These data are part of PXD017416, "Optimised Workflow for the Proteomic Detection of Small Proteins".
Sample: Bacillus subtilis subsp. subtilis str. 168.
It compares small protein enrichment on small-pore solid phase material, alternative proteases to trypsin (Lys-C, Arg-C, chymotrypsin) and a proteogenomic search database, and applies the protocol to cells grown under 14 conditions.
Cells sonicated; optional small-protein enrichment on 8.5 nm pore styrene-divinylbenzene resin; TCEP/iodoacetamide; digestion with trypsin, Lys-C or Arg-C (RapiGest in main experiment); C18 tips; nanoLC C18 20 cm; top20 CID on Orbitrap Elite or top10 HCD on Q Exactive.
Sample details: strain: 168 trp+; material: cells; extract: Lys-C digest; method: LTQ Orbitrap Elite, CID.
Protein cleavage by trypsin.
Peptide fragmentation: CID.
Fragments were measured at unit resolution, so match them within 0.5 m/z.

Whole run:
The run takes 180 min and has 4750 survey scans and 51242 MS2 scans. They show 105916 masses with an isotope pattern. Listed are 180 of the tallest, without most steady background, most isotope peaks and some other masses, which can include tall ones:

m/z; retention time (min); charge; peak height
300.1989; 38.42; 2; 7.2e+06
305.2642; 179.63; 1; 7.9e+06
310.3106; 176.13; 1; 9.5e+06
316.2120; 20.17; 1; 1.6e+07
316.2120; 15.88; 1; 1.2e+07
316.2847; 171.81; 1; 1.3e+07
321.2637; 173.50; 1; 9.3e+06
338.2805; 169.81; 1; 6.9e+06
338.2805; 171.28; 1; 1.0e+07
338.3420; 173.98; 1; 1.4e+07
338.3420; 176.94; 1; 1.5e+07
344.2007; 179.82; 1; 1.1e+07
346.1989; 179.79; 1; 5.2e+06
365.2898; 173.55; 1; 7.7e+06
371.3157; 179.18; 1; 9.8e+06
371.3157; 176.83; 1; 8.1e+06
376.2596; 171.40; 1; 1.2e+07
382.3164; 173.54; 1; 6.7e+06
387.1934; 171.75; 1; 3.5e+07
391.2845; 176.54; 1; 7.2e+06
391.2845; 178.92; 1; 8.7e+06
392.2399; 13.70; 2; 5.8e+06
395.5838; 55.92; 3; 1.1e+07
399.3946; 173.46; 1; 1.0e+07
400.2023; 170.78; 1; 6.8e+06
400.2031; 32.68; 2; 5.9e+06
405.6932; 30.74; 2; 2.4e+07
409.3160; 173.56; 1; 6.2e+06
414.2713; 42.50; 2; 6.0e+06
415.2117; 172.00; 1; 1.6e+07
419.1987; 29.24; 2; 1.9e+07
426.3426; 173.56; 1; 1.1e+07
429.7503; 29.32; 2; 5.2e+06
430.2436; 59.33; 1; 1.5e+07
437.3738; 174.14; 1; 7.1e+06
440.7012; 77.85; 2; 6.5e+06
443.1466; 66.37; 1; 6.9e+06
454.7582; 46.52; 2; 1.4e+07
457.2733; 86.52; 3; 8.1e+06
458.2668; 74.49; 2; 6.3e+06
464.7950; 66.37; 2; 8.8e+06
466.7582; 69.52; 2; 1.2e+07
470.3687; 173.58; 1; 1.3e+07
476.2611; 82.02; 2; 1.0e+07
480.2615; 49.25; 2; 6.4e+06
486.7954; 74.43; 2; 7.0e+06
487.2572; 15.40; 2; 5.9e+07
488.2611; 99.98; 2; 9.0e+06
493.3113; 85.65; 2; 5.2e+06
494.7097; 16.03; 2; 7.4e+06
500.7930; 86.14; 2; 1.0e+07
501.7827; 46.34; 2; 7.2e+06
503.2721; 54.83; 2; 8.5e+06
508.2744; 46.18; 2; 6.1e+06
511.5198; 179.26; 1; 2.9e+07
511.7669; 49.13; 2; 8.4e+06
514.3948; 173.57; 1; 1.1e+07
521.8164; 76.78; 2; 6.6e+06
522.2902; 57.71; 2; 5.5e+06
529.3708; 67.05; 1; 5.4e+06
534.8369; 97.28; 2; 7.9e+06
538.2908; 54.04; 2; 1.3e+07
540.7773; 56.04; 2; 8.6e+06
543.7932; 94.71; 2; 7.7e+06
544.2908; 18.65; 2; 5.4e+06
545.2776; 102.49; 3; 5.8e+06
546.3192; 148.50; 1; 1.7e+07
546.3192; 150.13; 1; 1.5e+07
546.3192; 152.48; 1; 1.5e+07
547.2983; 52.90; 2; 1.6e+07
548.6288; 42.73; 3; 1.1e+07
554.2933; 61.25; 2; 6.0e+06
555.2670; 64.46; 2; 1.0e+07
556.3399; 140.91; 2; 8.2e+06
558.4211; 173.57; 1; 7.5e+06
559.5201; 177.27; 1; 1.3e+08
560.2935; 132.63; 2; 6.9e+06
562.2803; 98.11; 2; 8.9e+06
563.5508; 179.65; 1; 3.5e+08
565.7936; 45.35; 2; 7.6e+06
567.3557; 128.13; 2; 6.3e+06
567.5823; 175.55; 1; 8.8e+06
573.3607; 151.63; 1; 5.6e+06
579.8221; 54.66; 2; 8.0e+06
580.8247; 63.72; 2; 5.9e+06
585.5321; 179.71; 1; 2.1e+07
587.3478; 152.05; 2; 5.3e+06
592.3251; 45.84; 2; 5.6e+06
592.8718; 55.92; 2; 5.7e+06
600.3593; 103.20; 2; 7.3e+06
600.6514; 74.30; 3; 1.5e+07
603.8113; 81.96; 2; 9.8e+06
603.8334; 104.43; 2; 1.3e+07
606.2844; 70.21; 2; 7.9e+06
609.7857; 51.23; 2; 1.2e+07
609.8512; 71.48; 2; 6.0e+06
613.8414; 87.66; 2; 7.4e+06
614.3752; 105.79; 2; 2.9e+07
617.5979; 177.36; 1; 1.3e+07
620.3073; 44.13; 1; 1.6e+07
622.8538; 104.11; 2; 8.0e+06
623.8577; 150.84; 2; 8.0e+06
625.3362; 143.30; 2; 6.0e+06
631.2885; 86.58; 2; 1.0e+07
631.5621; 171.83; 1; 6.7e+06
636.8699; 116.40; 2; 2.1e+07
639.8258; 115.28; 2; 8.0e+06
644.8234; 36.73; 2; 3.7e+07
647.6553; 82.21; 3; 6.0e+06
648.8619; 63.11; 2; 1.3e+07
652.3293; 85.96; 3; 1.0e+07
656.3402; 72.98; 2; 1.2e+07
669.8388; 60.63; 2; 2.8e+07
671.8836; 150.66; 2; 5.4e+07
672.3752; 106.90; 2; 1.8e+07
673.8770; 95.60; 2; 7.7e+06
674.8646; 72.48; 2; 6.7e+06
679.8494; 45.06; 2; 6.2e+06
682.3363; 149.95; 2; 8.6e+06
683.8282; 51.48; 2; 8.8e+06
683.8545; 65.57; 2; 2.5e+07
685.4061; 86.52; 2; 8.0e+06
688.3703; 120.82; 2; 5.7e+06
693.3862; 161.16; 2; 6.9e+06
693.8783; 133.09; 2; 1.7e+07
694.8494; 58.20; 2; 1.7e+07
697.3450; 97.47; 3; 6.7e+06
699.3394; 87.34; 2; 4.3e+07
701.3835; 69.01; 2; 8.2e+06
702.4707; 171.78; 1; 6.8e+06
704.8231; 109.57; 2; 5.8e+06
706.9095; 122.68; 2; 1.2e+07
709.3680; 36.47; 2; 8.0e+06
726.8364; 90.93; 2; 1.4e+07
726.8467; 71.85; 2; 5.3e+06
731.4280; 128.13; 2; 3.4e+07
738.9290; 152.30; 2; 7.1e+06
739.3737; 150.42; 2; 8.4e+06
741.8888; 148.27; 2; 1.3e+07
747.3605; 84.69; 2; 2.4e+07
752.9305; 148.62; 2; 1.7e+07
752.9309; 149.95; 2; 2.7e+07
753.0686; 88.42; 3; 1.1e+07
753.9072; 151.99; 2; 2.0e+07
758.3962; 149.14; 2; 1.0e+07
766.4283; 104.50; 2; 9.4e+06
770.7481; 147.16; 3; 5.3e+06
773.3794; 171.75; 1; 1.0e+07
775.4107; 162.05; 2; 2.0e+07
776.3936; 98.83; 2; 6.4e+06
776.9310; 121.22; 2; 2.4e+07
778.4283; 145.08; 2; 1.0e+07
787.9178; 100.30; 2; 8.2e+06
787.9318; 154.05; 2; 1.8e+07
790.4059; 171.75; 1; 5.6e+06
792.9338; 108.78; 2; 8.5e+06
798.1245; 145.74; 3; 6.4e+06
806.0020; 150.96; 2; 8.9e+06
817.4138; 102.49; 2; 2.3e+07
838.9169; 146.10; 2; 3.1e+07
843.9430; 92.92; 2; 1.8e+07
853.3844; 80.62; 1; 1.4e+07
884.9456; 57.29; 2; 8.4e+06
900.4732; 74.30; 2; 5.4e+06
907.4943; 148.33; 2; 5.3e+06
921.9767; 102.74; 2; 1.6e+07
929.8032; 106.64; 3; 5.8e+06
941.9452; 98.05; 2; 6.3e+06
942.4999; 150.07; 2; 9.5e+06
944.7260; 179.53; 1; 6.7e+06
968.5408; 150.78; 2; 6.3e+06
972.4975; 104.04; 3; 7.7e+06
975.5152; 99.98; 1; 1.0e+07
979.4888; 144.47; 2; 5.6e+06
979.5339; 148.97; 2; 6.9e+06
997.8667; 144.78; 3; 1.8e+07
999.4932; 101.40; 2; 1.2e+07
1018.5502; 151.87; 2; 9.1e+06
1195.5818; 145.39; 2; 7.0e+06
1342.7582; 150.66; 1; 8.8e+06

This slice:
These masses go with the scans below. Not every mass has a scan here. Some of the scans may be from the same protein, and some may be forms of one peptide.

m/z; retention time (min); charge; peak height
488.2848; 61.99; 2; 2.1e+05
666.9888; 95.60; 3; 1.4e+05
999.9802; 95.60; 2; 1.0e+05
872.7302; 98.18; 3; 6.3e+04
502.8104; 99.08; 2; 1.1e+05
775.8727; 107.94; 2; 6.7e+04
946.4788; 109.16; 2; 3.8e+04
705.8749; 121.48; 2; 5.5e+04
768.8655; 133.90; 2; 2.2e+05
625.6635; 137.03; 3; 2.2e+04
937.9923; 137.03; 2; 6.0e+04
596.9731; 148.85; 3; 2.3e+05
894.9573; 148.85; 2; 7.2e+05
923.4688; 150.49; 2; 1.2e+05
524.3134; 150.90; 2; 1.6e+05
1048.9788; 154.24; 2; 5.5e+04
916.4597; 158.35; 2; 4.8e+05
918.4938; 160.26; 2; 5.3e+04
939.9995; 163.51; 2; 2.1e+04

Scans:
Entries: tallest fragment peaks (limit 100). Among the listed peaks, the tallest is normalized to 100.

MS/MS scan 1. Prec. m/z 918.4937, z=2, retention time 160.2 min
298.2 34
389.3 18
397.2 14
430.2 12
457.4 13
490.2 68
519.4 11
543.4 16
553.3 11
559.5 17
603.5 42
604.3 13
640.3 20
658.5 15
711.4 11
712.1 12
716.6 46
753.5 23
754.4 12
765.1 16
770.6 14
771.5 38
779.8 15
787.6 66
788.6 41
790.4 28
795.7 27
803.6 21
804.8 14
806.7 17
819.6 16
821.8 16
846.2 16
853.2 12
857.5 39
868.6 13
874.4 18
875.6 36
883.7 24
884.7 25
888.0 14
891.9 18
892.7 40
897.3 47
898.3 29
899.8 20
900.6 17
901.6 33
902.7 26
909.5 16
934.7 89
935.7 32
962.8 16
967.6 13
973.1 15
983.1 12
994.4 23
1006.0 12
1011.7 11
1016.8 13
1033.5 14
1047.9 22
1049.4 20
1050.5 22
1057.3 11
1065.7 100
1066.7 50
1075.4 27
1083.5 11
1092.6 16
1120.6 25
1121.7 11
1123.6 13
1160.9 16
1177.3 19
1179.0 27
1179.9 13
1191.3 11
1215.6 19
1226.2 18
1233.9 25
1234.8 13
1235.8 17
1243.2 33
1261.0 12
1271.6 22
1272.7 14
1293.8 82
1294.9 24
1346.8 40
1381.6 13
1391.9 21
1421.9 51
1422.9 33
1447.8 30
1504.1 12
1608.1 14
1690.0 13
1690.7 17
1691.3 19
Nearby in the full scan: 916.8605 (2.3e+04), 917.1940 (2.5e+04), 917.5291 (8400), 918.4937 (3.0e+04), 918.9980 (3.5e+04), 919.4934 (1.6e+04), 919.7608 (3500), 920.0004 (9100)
Shortlist:
1) DISVQDLMFALLTELK (0.99)
Protein: Octanoyl-[GcvH]:protein N-octanoyltransferase (lipL, P39648)
Labelled peaks: 298.2: b3-H2O | 389.3: y3 | 490.2: y4 | 543.4: b5 | 603.5: y5 | 604.3: y5 isotope | 640.3: b6-H2O | 658.5: b6 | 716.6: y6 | 753.5: b7-H2O | 770.6: y7-NH3 | 771.5: b7 | 787.6: y7 | 788.6: y7 isotope | 909.5: precursor-H2O(2+) | 934.7: y8 | 935.7: y8 isotope | 1065.7: y9 | 1066.7: y9 isotope | 1120.6: b10 | 1121.7: b10 isotope | 1293.8: y11 | 1294.9: y11 isotope | 1346.8: b12 | 1421.9: y12 | 1422.9: y12 isotope | 1447.8: b13 | 1608.1: y14 | 1690.0: b15

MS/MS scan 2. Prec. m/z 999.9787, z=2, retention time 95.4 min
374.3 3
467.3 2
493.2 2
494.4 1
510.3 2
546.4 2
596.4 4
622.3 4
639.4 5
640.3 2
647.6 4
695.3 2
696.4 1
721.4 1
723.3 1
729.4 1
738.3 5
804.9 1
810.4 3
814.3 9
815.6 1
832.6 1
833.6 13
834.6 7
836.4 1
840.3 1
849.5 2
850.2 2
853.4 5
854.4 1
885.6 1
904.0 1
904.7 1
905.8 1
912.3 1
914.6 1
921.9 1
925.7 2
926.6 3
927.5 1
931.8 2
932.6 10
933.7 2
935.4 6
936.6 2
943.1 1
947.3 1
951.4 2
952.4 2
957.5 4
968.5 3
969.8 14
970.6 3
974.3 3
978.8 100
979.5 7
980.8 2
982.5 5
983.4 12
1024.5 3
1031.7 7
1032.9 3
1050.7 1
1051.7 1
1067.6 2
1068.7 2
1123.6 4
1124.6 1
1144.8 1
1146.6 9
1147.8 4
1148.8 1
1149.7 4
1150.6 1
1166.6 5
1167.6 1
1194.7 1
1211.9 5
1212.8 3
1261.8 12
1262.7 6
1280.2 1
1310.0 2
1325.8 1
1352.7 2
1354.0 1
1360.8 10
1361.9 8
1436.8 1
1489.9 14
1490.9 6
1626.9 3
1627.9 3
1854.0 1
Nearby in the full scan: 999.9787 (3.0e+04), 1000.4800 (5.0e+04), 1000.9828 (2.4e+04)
Shortlist:
1) (carb)-SGNAHEVDDVVWTTAGGIK (0.85)
Protein: Probable siderophore-binding lipoprotein YfiY (yfiY, O31567)
Labelled peaks: 374.3: y4 | 493.2: b5-NH3 | 510.3: b5 | 622.3: b6-NH3 | 639.4: b6 | 640.3: b6 isotope | 647.6: y7 | 738.3: b7 | 814.3: y15(2+) | 833.6: y8 | 834.6: y8 isotope | 853.4: b8 | 854.4: b8 isotope | 932.6: y9 | 933.7: y9 isotope | 951.4: b9-NH3 | 968.5: b9 | 1031.7: y10 | 1032.9: y10 isotope | 1067.6: b10 | 1146.6: y11 | 1147.8: y11 isotope | 1149.7: b11-NH3 | 1150.6: b11-NH3 isotope | 1166.6: b11 | 1167.6: b11 isotope | 1261.8: y12 | 1262.7: y12 isotope | 1360.8: y13 | 1361.9: y13 isotope | 1489.9: y14 | 1490.9: y14 isotope | 1626.9: y15 | 1627.9: y15 isotope

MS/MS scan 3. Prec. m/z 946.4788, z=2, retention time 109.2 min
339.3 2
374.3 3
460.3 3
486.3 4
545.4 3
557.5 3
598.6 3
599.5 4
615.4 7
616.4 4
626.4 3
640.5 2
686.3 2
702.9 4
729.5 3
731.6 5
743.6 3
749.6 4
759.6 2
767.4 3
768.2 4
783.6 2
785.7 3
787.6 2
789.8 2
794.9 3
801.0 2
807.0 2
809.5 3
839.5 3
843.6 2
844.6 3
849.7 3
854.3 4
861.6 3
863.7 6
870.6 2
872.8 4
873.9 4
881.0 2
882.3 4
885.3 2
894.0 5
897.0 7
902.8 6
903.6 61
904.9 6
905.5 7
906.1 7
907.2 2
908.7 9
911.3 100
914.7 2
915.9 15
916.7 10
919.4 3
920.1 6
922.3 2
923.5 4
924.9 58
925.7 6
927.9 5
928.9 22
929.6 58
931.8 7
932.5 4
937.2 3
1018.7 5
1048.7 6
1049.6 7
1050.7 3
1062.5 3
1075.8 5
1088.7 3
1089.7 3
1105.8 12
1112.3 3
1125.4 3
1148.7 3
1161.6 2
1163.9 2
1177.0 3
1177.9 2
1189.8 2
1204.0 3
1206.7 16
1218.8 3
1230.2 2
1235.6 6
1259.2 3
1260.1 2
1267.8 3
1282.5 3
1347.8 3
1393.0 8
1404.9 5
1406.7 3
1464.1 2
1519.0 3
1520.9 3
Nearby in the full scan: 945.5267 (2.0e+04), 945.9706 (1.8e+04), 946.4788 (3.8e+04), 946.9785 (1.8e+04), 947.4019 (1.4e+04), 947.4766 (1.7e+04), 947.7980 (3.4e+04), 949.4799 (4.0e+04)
Shortlist:
1) WANQWTSSSLWKNLK(carb) (0.30)
2) WANQWTSSSLWK(carb)NLK (0.10)
Protein: Probable siderophore-binding lipoprotein YfiY (yfiY, O31567), if the peptide is right
Labelled peaks under the best match: 545.4: y4 | 686.3: b5 | 731.6: y5 | 759.6: a6 | 787.6: b6 | 844.6: y6 | 914.7: y7-NH3 | 931.8: y7 | 1018.7: y8 | 1048.7: b9 | 1105.8: y9 | 1161.6: b10 | 1189.8: y10-NH3 | 1206.7: y10 | 1347.8: b11 | 1393.0: y11 | 1520.9: y12

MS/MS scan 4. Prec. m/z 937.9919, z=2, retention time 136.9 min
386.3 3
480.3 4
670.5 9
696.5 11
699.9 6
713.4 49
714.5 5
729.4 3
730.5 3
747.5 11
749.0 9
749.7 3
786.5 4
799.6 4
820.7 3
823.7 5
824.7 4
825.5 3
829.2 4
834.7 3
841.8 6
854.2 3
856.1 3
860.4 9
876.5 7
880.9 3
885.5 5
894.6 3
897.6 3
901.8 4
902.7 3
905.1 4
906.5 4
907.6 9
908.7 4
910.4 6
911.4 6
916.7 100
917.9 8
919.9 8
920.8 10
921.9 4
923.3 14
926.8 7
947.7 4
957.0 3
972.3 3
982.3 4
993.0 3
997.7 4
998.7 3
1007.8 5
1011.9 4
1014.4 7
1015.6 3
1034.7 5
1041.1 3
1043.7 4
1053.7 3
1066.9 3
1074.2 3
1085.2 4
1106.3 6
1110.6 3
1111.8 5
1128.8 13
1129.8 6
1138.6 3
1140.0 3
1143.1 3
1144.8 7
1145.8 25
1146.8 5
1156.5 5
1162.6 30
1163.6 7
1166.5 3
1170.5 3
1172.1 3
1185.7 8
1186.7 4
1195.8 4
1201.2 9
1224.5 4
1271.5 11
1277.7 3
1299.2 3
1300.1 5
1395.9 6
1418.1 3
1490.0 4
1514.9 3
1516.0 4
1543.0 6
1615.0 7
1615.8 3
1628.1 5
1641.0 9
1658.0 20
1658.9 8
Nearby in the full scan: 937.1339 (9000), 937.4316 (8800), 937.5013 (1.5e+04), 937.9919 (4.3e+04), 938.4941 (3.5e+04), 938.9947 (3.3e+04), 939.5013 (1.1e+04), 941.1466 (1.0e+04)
Shortlist:
1) (carb)-WRVIDQSSLGPLFDAK (0.85)
Protein: Octanoyl-[GcvH]:protein N-octanoyltransferase (lipL, P39648)
Labelled peaks: 386.3: b2 | 480.3: y4 | 696.5: b5-NH3 | 713.4: b5 | 714.5: b5 isotope | 729.4: y7-H2O | 730.5: y7-NH3 | 747.5: y7 | 860.4: y8 | 911.4: b7-NH3 | 947.7: y9 | 997.7: b8-H2O | 1034.7: y10 | 1110.6: b9-H2O | 1128.8: b9 | 1129.8: b9 isotope | 1144.8: y11-H2O | 1145.8: y11-NH3 | 1146.8: y11-NH3 isotope | 1162.6: y11 | 1163.6: y11 isotope | 1185.7: b10 | 1186.7: b10 isotope | 1277.7: y12 | 1395.9: b12 | 1490.0: y14 | 1543.0: b13 | 1641.0: b14-NH3 | 1658.0: b14 | 1658.9: b14 isotope

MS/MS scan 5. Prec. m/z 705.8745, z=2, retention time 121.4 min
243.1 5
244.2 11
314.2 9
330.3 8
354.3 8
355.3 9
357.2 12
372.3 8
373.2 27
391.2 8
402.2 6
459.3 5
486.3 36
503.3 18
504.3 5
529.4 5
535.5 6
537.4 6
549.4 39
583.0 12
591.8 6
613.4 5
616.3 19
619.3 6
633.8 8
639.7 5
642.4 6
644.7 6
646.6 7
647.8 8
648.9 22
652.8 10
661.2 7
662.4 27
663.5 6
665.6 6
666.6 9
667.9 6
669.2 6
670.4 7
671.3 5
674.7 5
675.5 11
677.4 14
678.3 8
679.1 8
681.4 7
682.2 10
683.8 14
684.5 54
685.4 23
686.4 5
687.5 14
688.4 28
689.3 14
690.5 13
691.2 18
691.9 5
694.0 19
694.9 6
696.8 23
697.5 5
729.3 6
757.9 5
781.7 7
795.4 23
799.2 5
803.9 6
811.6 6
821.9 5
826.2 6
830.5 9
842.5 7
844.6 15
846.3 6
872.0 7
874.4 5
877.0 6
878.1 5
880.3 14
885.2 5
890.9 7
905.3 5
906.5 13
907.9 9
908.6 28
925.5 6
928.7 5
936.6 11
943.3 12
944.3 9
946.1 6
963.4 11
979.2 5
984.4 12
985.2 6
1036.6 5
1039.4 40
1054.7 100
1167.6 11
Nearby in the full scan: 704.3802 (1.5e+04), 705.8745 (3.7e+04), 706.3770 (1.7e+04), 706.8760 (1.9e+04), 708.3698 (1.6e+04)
Shortlist:
1) (carb)-ANQPIDLLMQPK (0.85)
Protein: Octanoyl-[GcvH]:protein N-octanoyltransferase (lipL, P39648)
Labelled peaks: 244.2: y2 | 354.3: y3-H2O | 355.3: y3-NH3 | 357.2: b3 | 372.3: y3 | 486.3: y4-NH3 | 503.3: y4 | 504.3: y4 isotope | 549.4: b5-H2O | 616.3: y5 | 648.9: y11(2+) | 682.2: b6 | 696.8: precursor-H2O(2+) | 729.3: y6 | 795.4: b7 | 844.6: y7 | 908.6: b8 | 1036.6: y9-H2O | 1039.4: b9 | 1054.7: y9 | 1167.6: b10

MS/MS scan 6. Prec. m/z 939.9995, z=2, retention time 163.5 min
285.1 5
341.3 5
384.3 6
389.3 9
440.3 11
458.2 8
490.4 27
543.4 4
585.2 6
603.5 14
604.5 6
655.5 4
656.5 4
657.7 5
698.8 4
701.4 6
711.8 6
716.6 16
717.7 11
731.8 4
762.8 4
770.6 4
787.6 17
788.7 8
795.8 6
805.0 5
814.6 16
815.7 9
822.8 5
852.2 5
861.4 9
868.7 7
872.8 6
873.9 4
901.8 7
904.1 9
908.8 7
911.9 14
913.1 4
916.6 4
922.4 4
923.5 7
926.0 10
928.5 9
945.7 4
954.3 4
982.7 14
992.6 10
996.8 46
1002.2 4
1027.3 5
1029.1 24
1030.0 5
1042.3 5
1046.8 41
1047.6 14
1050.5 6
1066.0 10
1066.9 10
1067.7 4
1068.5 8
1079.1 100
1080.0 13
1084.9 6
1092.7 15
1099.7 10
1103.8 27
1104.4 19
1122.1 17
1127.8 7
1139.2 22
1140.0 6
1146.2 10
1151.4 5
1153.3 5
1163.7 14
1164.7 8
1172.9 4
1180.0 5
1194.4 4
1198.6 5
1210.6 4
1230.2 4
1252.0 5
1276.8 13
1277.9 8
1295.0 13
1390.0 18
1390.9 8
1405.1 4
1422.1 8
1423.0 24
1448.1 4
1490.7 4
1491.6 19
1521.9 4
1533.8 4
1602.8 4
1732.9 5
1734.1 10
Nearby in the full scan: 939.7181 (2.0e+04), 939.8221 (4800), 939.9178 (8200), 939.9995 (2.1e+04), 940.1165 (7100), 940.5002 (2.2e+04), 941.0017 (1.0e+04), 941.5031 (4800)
Against scan 1, this peptide measures about 43.01 Da heavier. Shared peaks include scan 1's y3, y4, y5, y6, y7 and y12. Shifted by that mass: that scan's b6 to 701.4, b7 to 814.6, b10 to 1163.7, b12 to 1390.0, b13 to 1490.7.
Shortlist:
1) (carb)-DISVQDLMFALLTELK (0.90)
Protein: Octanoyl-[GcvH]:protein N-octanoyltransferase (lipL, P39648)
Labelled peaks: 341.3: b3-H2O | 389.3: y3 | 440.3: b4-H2O | 458.2: b4 | 490.4: y4 | 603.5: y5 | 604.5: y5 isotope | 701.4: b6 | 716.6: y6 | 770.6: y7-NH3 | 787.6: y7 | 788.7: y7 isotope | 814.6: b7 | 815.7: b7 isotope | 861.4: y15(2+) | 916.6: y8-H2O | 928.5: b8-NH3 | 945.7: b8 | 1092.7: b9 | 1163.7: b10 | 1164.7: b10 isotope | 1276.8: b11 | 1277.9: b11 isotope | 1390.0: b12 | 1390.9: b12 isotope | 1422.1: y12 | 1490.7: b13 | 1602.8: b14-NH3 | 1732.9: b15

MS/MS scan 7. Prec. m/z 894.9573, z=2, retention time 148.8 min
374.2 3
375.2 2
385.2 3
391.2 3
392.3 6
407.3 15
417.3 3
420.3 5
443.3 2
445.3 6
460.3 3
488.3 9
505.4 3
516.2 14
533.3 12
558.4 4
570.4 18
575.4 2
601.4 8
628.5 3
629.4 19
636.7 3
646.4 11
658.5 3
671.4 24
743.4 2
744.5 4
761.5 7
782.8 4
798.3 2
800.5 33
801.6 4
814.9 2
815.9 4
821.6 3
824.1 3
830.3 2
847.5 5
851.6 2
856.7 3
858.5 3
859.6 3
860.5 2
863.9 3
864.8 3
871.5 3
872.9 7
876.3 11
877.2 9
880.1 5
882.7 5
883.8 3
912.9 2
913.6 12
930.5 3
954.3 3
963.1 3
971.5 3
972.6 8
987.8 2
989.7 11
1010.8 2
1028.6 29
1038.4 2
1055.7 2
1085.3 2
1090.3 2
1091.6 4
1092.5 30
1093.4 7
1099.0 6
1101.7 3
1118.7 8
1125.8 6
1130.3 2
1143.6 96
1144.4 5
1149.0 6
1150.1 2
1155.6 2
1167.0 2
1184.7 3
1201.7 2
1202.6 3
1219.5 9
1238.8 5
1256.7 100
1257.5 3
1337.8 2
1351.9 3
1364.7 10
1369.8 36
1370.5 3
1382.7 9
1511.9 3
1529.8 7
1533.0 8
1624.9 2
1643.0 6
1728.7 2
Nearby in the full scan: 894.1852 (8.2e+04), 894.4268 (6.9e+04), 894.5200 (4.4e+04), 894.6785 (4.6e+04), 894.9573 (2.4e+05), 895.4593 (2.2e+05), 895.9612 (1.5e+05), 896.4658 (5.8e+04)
Shortlist:
1) AANYLLDDIETYFLK (0.99)
Protein: Probable siderophore-binding lipoprotein YfiY (yfiY, O31567)
Labelled peaks: 392.3: a4 | 407.3: y3 | 420.3: b4 | 505.4: a5 | 516.2: b5-NH3 | 533.3: b5 | 570.4: y4 | 628.5: b6-H2O | 629.4: b6-NH3 | 646.4: b6 | 671.4: y5 | 743.4: b7-H2O | 744.5: b7-NH3 | 761.5: b7 | 800.5: y6 | 801.6: y6 isotope | 858.5: b8-H2O | 913.6: y7 | 971.5: b9-H2O | 972.6: b9-NH3 | 989.7: b9 | 1028.6: y8 | 1118.7: b10 | 1143.6: y9 | 1201.7: b11-H2O | 1202.6: b11-NH3 | 1256.7: y10 | 1351.9: y11-H2O | 1364.7: b12-H2O | 1369.8: y11 | 1382.7: b12 | 1529.8: b13 | 1533.0: y12 | 1624.9: b14-H2O | 1643.0: b14

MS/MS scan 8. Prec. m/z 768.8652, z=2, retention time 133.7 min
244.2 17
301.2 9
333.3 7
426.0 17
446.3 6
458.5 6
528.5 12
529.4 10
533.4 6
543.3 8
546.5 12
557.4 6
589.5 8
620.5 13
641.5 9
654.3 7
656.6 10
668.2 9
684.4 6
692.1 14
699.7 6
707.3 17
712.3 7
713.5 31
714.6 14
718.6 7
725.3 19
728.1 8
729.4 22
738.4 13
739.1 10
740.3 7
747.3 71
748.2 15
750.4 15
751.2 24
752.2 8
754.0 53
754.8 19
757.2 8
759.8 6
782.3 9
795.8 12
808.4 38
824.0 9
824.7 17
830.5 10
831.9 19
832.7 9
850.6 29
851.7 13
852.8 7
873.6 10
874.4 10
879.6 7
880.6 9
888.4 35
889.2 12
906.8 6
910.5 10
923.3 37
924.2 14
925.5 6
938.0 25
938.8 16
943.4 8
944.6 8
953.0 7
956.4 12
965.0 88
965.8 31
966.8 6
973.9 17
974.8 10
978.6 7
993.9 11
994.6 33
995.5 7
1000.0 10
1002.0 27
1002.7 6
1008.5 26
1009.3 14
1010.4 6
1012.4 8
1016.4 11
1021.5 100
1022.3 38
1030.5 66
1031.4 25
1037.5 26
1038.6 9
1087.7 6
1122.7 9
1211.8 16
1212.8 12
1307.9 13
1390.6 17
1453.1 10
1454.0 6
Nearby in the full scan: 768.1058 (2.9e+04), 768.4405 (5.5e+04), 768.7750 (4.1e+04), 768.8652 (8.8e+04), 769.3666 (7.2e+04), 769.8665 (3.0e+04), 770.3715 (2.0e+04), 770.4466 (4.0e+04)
Shortlist:
1) (carb)-WANQWTSSSLWK (0.40)
Protein: Probable siderophore-binding lipoprotein YfiY (yfiY, O31567), if the peptide is right
Labelled peaks: 301.2: b2 | 333.3: y2 | 446.3: y3 | 533.4: y4 | 543.3: b4 | 620.5: y5 | 654.3: y11(2+) | 707.3: y6 | 712.3: b5-NH3 | 729.4: b5 | 808.4: y7 | 830.5: b6 | 994.6: y8 | 995.5: y8 isotope | 1122.7: y9 | 1307.9: y11 | 1390.6: b11

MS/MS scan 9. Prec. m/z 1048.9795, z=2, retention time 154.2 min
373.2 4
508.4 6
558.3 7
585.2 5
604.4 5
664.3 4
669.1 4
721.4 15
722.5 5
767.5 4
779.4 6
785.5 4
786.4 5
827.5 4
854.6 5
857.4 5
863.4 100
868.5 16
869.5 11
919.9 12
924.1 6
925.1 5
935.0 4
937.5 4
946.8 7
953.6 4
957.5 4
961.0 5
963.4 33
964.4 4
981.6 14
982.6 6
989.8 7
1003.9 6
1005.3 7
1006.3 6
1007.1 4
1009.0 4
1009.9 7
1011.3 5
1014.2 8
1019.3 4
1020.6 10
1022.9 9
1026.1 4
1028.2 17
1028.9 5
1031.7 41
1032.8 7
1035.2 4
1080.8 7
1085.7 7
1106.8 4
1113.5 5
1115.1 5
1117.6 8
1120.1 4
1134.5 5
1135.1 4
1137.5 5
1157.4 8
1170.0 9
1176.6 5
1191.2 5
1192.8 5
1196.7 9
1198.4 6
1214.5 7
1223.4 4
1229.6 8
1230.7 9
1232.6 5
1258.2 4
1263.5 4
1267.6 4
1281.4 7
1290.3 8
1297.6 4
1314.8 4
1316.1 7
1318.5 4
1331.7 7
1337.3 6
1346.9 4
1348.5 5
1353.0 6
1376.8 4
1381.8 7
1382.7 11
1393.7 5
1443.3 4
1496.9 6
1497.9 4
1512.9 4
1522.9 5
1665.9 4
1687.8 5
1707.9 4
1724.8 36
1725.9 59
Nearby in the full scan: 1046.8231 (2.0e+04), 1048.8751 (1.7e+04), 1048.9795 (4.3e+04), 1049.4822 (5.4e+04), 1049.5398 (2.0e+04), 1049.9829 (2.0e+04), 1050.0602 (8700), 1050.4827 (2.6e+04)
Shortlist:
1) (carb)-ESIPDMDADVLFYFTYK (0.85)
Protein: Probable siderophore-binding lipoprotein YfiY (yfiY, O31567)
Labelled peaks: 373.2: b3 | 558.3: y4 | 585.2: b5 | 721.4: y5 | 722.5: y5 isotope | 863.4: y14(2+) | 868.5: y6 | 869.5: y6 isotope | 919.9: y15(2+) | 963.4: y16(2+) | 981.6: y7 | 982.6: y7 isotope | 1229.6: b11 | 1376.8: b12 | 1381.8: y11 | 1512.9: y12 | 1707.9: y14-NH3 | 1724.8: y14

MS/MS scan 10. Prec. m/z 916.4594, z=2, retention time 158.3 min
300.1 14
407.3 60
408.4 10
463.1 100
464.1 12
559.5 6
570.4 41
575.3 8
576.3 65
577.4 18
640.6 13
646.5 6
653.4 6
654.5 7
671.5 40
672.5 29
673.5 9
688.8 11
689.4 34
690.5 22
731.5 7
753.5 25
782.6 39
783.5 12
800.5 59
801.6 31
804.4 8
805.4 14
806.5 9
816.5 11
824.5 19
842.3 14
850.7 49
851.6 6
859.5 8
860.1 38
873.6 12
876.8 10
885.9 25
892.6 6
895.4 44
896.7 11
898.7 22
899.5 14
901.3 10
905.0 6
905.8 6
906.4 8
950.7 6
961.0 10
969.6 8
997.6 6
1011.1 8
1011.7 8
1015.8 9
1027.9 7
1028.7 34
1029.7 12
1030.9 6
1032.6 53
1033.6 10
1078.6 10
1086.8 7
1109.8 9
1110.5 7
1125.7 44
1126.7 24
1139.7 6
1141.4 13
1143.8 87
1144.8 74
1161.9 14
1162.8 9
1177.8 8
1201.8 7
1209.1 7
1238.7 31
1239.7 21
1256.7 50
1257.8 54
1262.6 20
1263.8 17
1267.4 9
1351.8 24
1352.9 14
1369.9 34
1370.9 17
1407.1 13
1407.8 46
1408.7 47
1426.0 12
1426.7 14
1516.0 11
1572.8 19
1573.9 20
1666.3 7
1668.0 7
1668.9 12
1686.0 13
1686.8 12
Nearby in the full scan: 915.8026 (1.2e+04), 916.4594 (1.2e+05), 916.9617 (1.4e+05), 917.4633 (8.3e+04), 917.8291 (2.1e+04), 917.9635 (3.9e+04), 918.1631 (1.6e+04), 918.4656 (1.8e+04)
Against scan 7, this peptide measures about 43.00 Da heavier. Shared peaks include that scan's y3, y4, y5, y6, y8, y9, y10 and y11. Moved by the same mass: scan 7's b4 to 463.1, b5 to 576.3, b6 to 689.4, b7 to 804.4, b9 to 1032.6.
Shortlist:
1) (carb)-AANYLLDDIETYFLK (0.90)
Protein: Probable siderophore-binding lipoprotein YfiY (yfiY, O31567)
Labelled peaks: 300.1: b3 | 407.3: y3 | 408.4: y3 isotope | 463.1: b4 | 464.1: b4 isotope | 559.5: b5-NH3 | 570.4: y4 | 576.3: b5 | 577.4: b5 isotope | 653.4: y5-H2O | 654.5: y5-NH3 | 671.5: y5 | 689.4: b6 | 800.5: y6 | 801.6: y6 isotope | 804.4: b7 | 859.5: y14(2+) | 1028.7: y8 | 1029.7: y8 isotope | 1032.6: b9 | 1033.6: b9 isotope | 1143.8: y9 | 1144.8: y9 isotope | 1256.7: y10 | 1262.6: b11 | 1263.8: b11 isotope | 1351.8: y11-H2O | 1352.9: y11-H2O isotope | 1369.9: y11 | 1370.9: y11 isotope | 1407.8: b12-H2O | 1408.7: b12-NH3 | 1572.8: b13 | 1573.9: b13 isotope | 1668.0: b14-H2O | 1668.9: b14-NH3 | 1686.0: b14 | 1686.8: b14 isotope

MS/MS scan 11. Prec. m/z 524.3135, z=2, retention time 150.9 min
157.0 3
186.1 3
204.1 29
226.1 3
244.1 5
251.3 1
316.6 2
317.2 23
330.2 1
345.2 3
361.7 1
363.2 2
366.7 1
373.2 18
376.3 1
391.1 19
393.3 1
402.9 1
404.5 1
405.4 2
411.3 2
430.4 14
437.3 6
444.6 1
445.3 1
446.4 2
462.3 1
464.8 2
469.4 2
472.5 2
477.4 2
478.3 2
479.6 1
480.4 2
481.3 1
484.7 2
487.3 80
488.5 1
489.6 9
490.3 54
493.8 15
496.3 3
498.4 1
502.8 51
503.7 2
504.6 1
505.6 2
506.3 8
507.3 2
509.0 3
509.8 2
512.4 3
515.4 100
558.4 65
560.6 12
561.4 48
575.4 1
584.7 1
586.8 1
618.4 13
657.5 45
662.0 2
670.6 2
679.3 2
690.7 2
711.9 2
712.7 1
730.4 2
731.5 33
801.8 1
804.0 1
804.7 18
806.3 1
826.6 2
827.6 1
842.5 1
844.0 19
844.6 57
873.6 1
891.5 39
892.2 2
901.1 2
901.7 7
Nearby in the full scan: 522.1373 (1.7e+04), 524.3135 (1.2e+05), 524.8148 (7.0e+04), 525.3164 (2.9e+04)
Shortlist:
1) (carb)-LSFVAGLIGK (0.90)
Protein: ComE operon protein 2 (comEB, P32393)
Labelled peaks: 157.0: b1 | 186.1: y2-H2O | 204.1: y2 | 226.1: b2-H2O | 244.1: b2 | 317.2: y3 | 373.2: b3-H2O | 391.1: b3 | 430.4: y4 | 437.3: y9-H2O(2+) | 487.3: y5 | 488.5: y5 isotope | 490.3: b4 | 515.4: precursor-H2O(2+) | 558.4: y6 | 561.4: b5 | 618.4: b6 | 657.5: y7 | 731.5: b7 | 804.7: y8 | 844.6: b8 | 891.5: y9 | 901.7: b9

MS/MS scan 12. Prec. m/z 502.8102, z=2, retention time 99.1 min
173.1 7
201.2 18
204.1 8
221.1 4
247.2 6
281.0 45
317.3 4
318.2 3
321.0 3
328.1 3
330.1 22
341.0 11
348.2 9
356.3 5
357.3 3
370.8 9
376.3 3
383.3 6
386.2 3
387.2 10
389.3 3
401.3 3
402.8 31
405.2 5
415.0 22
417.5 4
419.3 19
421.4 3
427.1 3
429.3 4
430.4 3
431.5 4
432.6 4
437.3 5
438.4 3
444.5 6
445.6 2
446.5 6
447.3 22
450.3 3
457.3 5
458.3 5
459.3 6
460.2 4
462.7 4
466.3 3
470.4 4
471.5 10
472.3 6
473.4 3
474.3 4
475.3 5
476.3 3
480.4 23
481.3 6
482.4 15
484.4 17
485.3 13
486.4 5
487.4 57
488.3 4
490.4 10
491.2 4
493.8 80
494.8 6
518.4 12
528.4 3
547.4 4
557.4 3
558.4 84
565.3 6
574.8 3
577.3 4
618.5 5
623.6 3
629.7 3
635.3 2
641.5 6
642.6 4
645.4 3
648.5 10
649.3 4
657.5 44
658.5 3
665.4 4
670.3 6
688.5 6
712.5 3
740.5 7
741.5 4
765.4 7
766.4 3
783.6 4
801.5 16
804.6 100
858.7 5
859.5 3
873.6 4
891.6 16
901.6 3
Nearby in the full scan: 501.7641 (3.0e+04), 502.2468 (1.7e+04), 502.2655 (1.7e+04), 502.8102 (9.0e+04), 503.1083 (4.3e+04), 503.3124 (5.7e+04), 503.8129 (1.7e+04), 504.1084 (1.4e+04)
Against scan 11, the neutral mass is about 43.01 Da lighter. Shared peaks include scan 11's y2, y3, y5, y6, y7, y8 and y9. Moved by the same mass: scan 11's b2 to 201.2, b3 to 348.2, b4 to 447.3, b5 to 518.4, b7 to 688.5.
Shortlist:
1) LSFVAGLIGK (0.99)
Protein: ComE operon protein 2 (comEB, P32393)
Labelled peaks: 201.2: b2 | 204.1: y2 | 317.3: y3 | 330.1: b3-H2O | 348.2: b3 | 402.8: y8(2+) | 419.3: a4 | 429.3: b4-H2O | 447.3: b4 | 487.4: y5 | 488.3: y5 isotope | 490.4: a5 | 493.8: precursor-H2O(2+) | 518.4: b5 | 557.4: b6-H2O | 558.4: y6 | 657.5: y7 | 658.5: y7 isotope | 688.5: b7 | 783.6: b8-H2O | 801.5: b8 | 804.6: y8 | 873.6: y9-H2O | 891.6: y9

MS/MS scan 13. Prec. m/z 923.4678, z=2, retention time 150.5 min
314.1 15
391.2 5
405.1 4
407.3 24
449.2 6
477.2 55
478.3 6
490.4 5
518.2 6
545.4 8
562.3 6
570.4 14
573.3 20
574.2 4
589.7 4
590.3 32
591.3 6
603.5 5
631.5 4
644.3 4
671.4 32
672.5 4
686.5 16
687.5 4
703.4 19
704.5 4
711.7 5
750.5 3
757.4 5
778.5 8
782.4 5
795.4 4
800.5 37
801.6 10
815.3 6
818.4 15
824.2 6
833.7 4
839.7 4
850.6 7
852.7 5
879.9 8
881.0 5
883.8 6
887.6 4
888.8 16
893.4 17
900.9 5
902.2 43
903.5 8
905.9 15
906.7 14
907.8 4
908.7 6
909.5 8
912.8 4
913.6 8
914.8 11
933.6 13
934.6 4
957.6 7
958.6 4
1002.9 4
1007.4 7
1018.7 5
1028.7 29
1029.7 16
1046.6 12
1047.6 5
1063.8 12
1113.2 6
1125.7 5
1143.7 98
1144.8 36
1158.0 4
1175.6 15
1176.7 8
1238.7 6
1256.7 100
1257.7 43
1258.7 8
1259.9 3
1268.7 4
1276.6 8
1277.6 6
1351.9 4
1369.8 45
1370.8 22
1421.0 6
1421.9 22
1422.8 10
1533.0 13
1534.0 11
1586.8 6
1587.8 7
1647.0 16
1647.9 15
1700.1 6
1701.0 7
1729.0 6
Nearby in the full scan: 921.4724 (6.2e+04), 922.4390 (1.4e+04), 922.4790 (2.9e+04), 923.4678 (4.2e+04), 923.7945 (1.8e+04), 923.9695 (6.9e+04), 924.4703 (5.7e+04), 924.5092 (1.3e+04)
Compared with scan 7, the neutral mass is about 57.02 Da heavier. Shared peaks include that scan's y5, y6, y7, y8, y9, y10, y11 and y12. Moved by the same mass: that scan's b4 to 477.2, b5 to 590.3, b6 to 703.4, b7 to 818.4, b9 to 1046.6.
Shortlist:
1) (cam)-AANYLLDDIETYFLK (0.70)
Protein: Probable siderophore-binding lipoprotein YfiY (yfiY, O31567), if the peptide is right
Labelled peaks: 314.1: b3 | 407.3: y3 | 449.2: a4 | 477.2: b4 | 478.3: b4 isotope | 562.3: a5 | 570.4: y4 | 573.3: b5-NH3 | 574.2: b5-NH3 isotope | 590.3: b5 | 591.3: b5 isotope | 671.4: y5 | 672.5: y5 isotope | 686.5: b6-NH3 | 687.5: b6-NH3 isotope | 703.4: b6 | 704.5: b6 isotope | 782.4: y6-H2O | 800.5: y6 | 801.6: y6 isotope | 818.4: b7 | 913.6: y7 | 914.8: precursor-H2O(2+) | 933.6: b8 | 934.6: b8 isotope | 1028.7: y8 | 1029.7: y8 isotope | 1046.6: b9 | 1047.6: b9 isotope | 1125.7: y9-H2O | 1143.7: y9 | 1144.8: y9 isotope | 1175.6: b10 | 1176.7: b10 isotope | 1238.7: y10-H2O | 1256.7: y10 | 1257.7: y10 isotope | 1276.6: b11 | 1277.6: b11 isotope | 1369.8: y11 | 1370.8: y11 isotope | 1533.0: y12 | 1534.0: y12 isotope | 1586.8: b13 | 1587.8: b13 isotope | 1647.0: y13 | 1647.9: y13 isotope | 1701.0: y14-NH3

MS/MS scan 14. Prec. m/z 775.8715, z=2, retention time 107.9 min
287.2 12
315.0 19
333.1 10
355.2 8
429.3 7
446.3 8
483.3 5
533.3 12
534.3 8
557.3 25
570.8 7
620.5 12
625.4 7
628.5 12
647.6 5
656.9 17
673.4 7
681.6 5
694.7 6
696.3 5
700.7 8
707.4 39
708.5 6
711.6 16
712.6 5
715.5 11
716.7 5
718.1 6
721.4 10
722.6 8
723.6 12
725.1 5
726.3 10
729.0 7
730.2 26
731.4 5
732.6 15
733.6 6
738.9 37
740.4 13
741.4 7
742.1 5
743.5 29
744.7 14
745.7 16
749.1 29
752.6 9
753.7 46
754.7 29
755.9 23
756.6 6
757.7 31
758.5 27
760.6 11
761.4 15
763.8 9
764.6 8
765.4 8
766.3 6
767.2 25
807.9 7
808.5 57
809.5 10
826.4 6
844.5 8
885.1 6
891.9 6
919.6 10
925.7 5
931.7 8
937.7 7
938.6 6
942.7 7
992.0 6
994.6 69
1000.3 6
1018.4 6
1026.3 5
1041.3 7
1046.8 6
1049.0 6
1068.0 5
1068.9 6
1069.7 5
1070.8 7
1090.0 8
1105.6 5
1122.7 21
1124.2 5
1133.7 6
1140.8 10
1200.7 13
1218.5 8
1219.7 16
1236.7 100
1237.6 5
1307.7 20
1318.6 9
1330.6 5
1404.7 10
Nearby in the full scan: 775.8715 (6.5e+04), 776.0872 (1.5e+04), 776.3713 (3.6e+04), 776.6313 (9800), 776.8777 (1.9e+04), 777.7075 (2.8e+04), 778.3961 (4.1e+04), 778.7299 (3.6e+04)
Shortlist:
1) (cam)-WANQWTSSSLWK (0.90)
Protein: Probable siderophore-binding lipoprotein YfiY (yfiY, O31567)
Labelled peaks: 287.2: a2 | 333.1: y2 | 446.3: y3 | 533.3: y4 | 557.3: b4 | 620.5: y5 | 707.4: y6 | 708.5: y6 isotope | 715.5: a5 | 726.3: b5-NH3 | 743.5: b5 | 767.2: precursor-H2O(2+) | 808.5: y7 | 809.5: y7 isotope | 826.4: b6-H2O | 844.5: b6 | 994.6: y8 | 1018.4: b8 | 1122.7: y9 | 1200.7: b10-H2O | 1218.5: b10 | 1236.7: y10 | 1237.6: y10 isotope | 1307.7: y11 | 1404.7: b11

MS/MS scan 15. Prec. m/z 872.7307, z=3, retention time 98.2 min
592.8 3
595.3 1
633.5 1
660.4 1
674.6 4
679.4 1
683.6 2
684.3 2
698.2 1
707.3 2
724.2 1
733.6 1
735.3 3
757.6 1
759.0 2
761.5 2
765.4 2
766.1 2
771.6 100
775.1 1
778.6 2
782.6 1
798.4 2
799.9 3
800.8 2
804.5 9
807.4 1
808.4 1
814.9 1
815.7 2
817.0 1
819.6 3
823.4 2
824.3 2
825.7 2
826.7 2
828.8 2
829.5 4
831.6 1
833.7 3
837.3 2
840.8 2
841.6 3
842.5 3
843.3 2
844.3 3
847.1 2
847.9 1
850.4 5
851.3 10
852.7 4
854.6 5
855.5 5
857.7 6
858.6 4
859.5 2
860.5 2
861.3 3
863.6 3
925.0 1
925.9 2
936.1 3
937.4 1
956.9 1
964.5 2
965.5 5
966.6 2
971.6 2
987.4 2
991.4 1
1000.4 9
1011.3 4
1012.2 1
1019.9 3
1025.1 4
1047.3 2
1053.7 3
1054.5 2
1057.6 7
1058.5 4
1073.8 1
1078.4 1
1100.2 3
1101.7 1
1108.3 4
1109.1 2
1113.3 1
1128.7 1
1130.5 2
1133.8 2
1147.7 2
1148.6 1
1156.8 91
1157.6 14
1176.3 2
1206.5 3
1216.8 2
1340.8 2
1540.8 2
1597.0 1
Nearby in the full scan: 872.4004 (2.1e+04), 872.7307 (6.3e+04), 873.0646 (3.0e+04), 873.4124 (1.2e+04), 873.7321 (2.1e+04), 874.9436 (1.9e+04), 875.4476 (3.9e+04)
Shortlist:
1) FGVPTDGAEIYVTHYPC(cam)IQC(cam)C(cam)K selected as M+1 (0.99)
Protein: ComE operon protein 2 (comEB, P32393)
Labelled peaks: 771.6: y19(3+) | 804.5: y20(3+) | 850.4: y6-H2O | 851.3: y6-NH3 | 936.1: y14(2+) | 965.5: y7 | 966.6: y7 isotope | 987.4: b10 | 1000.4: y16(2+) | 1057.6: y17(2+) | 1108.3: y18(2+) | 1156.8: y19(2+)

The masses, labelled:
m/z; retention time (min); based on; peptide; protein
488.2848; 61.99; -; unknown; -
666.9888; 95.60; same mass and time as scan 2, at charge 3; (carb)-SGNAHEVDDVVWTTAGGIK; yfiY
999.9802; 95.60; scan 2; (carb)-SGNAHEVDDVVWTTAGGIK; yfiY
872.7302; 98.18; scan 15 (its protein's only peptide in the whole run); FGVPTDGAEIYVTHYPC(cam)IQC(cam)C(cam)K selected as M+1; comEB (rests on one peptide)
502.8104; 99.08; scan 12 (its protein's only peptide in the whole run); LSFVAGLIGK; comEB (rests on one peptide)
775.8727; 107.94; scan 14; (cam)-WANQWTSSSLWK; yfiY
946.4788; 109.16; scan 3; WANQWTSSSLWKNLK(carb) (only a guess); yfiY, if the peptide is right
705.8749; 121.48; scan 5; (carb)-ANQPIDLLMQPK; lipL
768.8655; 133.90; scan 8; (carb)-WANQWTSSSLWK (only a guess); yfiY, if the peptide is right
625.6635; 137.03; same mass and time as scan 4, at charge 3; (carb)-WRVIDQSSLGPLFDAK; lipL
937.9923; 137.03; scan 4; (carb)-WRVIDQSSLGPLFDAK; lipL
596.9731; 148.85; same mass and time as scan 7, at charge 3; AANYLLDDIETYFLK; yfiY
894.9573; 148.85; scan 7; AANYLLDDIETYFLK; yfiY
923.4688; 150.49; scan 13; (cam)-AANYLLDDIETYFLK (uncertain); yfiY, if the peptide is right
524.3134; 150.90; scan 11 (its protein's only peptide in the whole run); (carb)-LSFVAGLIGK; comEB (rests on one peptide)
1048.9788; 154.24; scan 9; (carb)-ESIPDMDADVLFYFTYK; yfiY
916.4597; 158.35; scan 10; (carb)-AANYLLDDIETYFLK; yfiY
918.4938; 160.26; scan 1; DISVQDLMFALLTELK; lipL
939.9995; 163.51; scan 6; (carb)-DISVQDLMFALLTELK; lipL

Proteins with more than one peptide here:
- Scans 1, 4, 5 and 6: 3 peptides of Octanoyl-[GcvH]:protein N-octanoyltransferase (lipL, P39648). These scans cover residues 2-29 and 231-246 of its 281 residues.
- Scans 2, 7, 9, 10 and 14: 4 peptides of Probable siderophore-binding lipoprotein YfiY (yfiY, O31567). These scans cover residues 246-262, 272-283 and 290-323 of its 325 residues. Scans 3, 8 and 13 may belong here too.
- Scans 11, 12 and 15: 2 peptides of ComE operon protein 2 (comEB, P32393). These scans cover residues 82-103 and 154-163 of its 189 residues.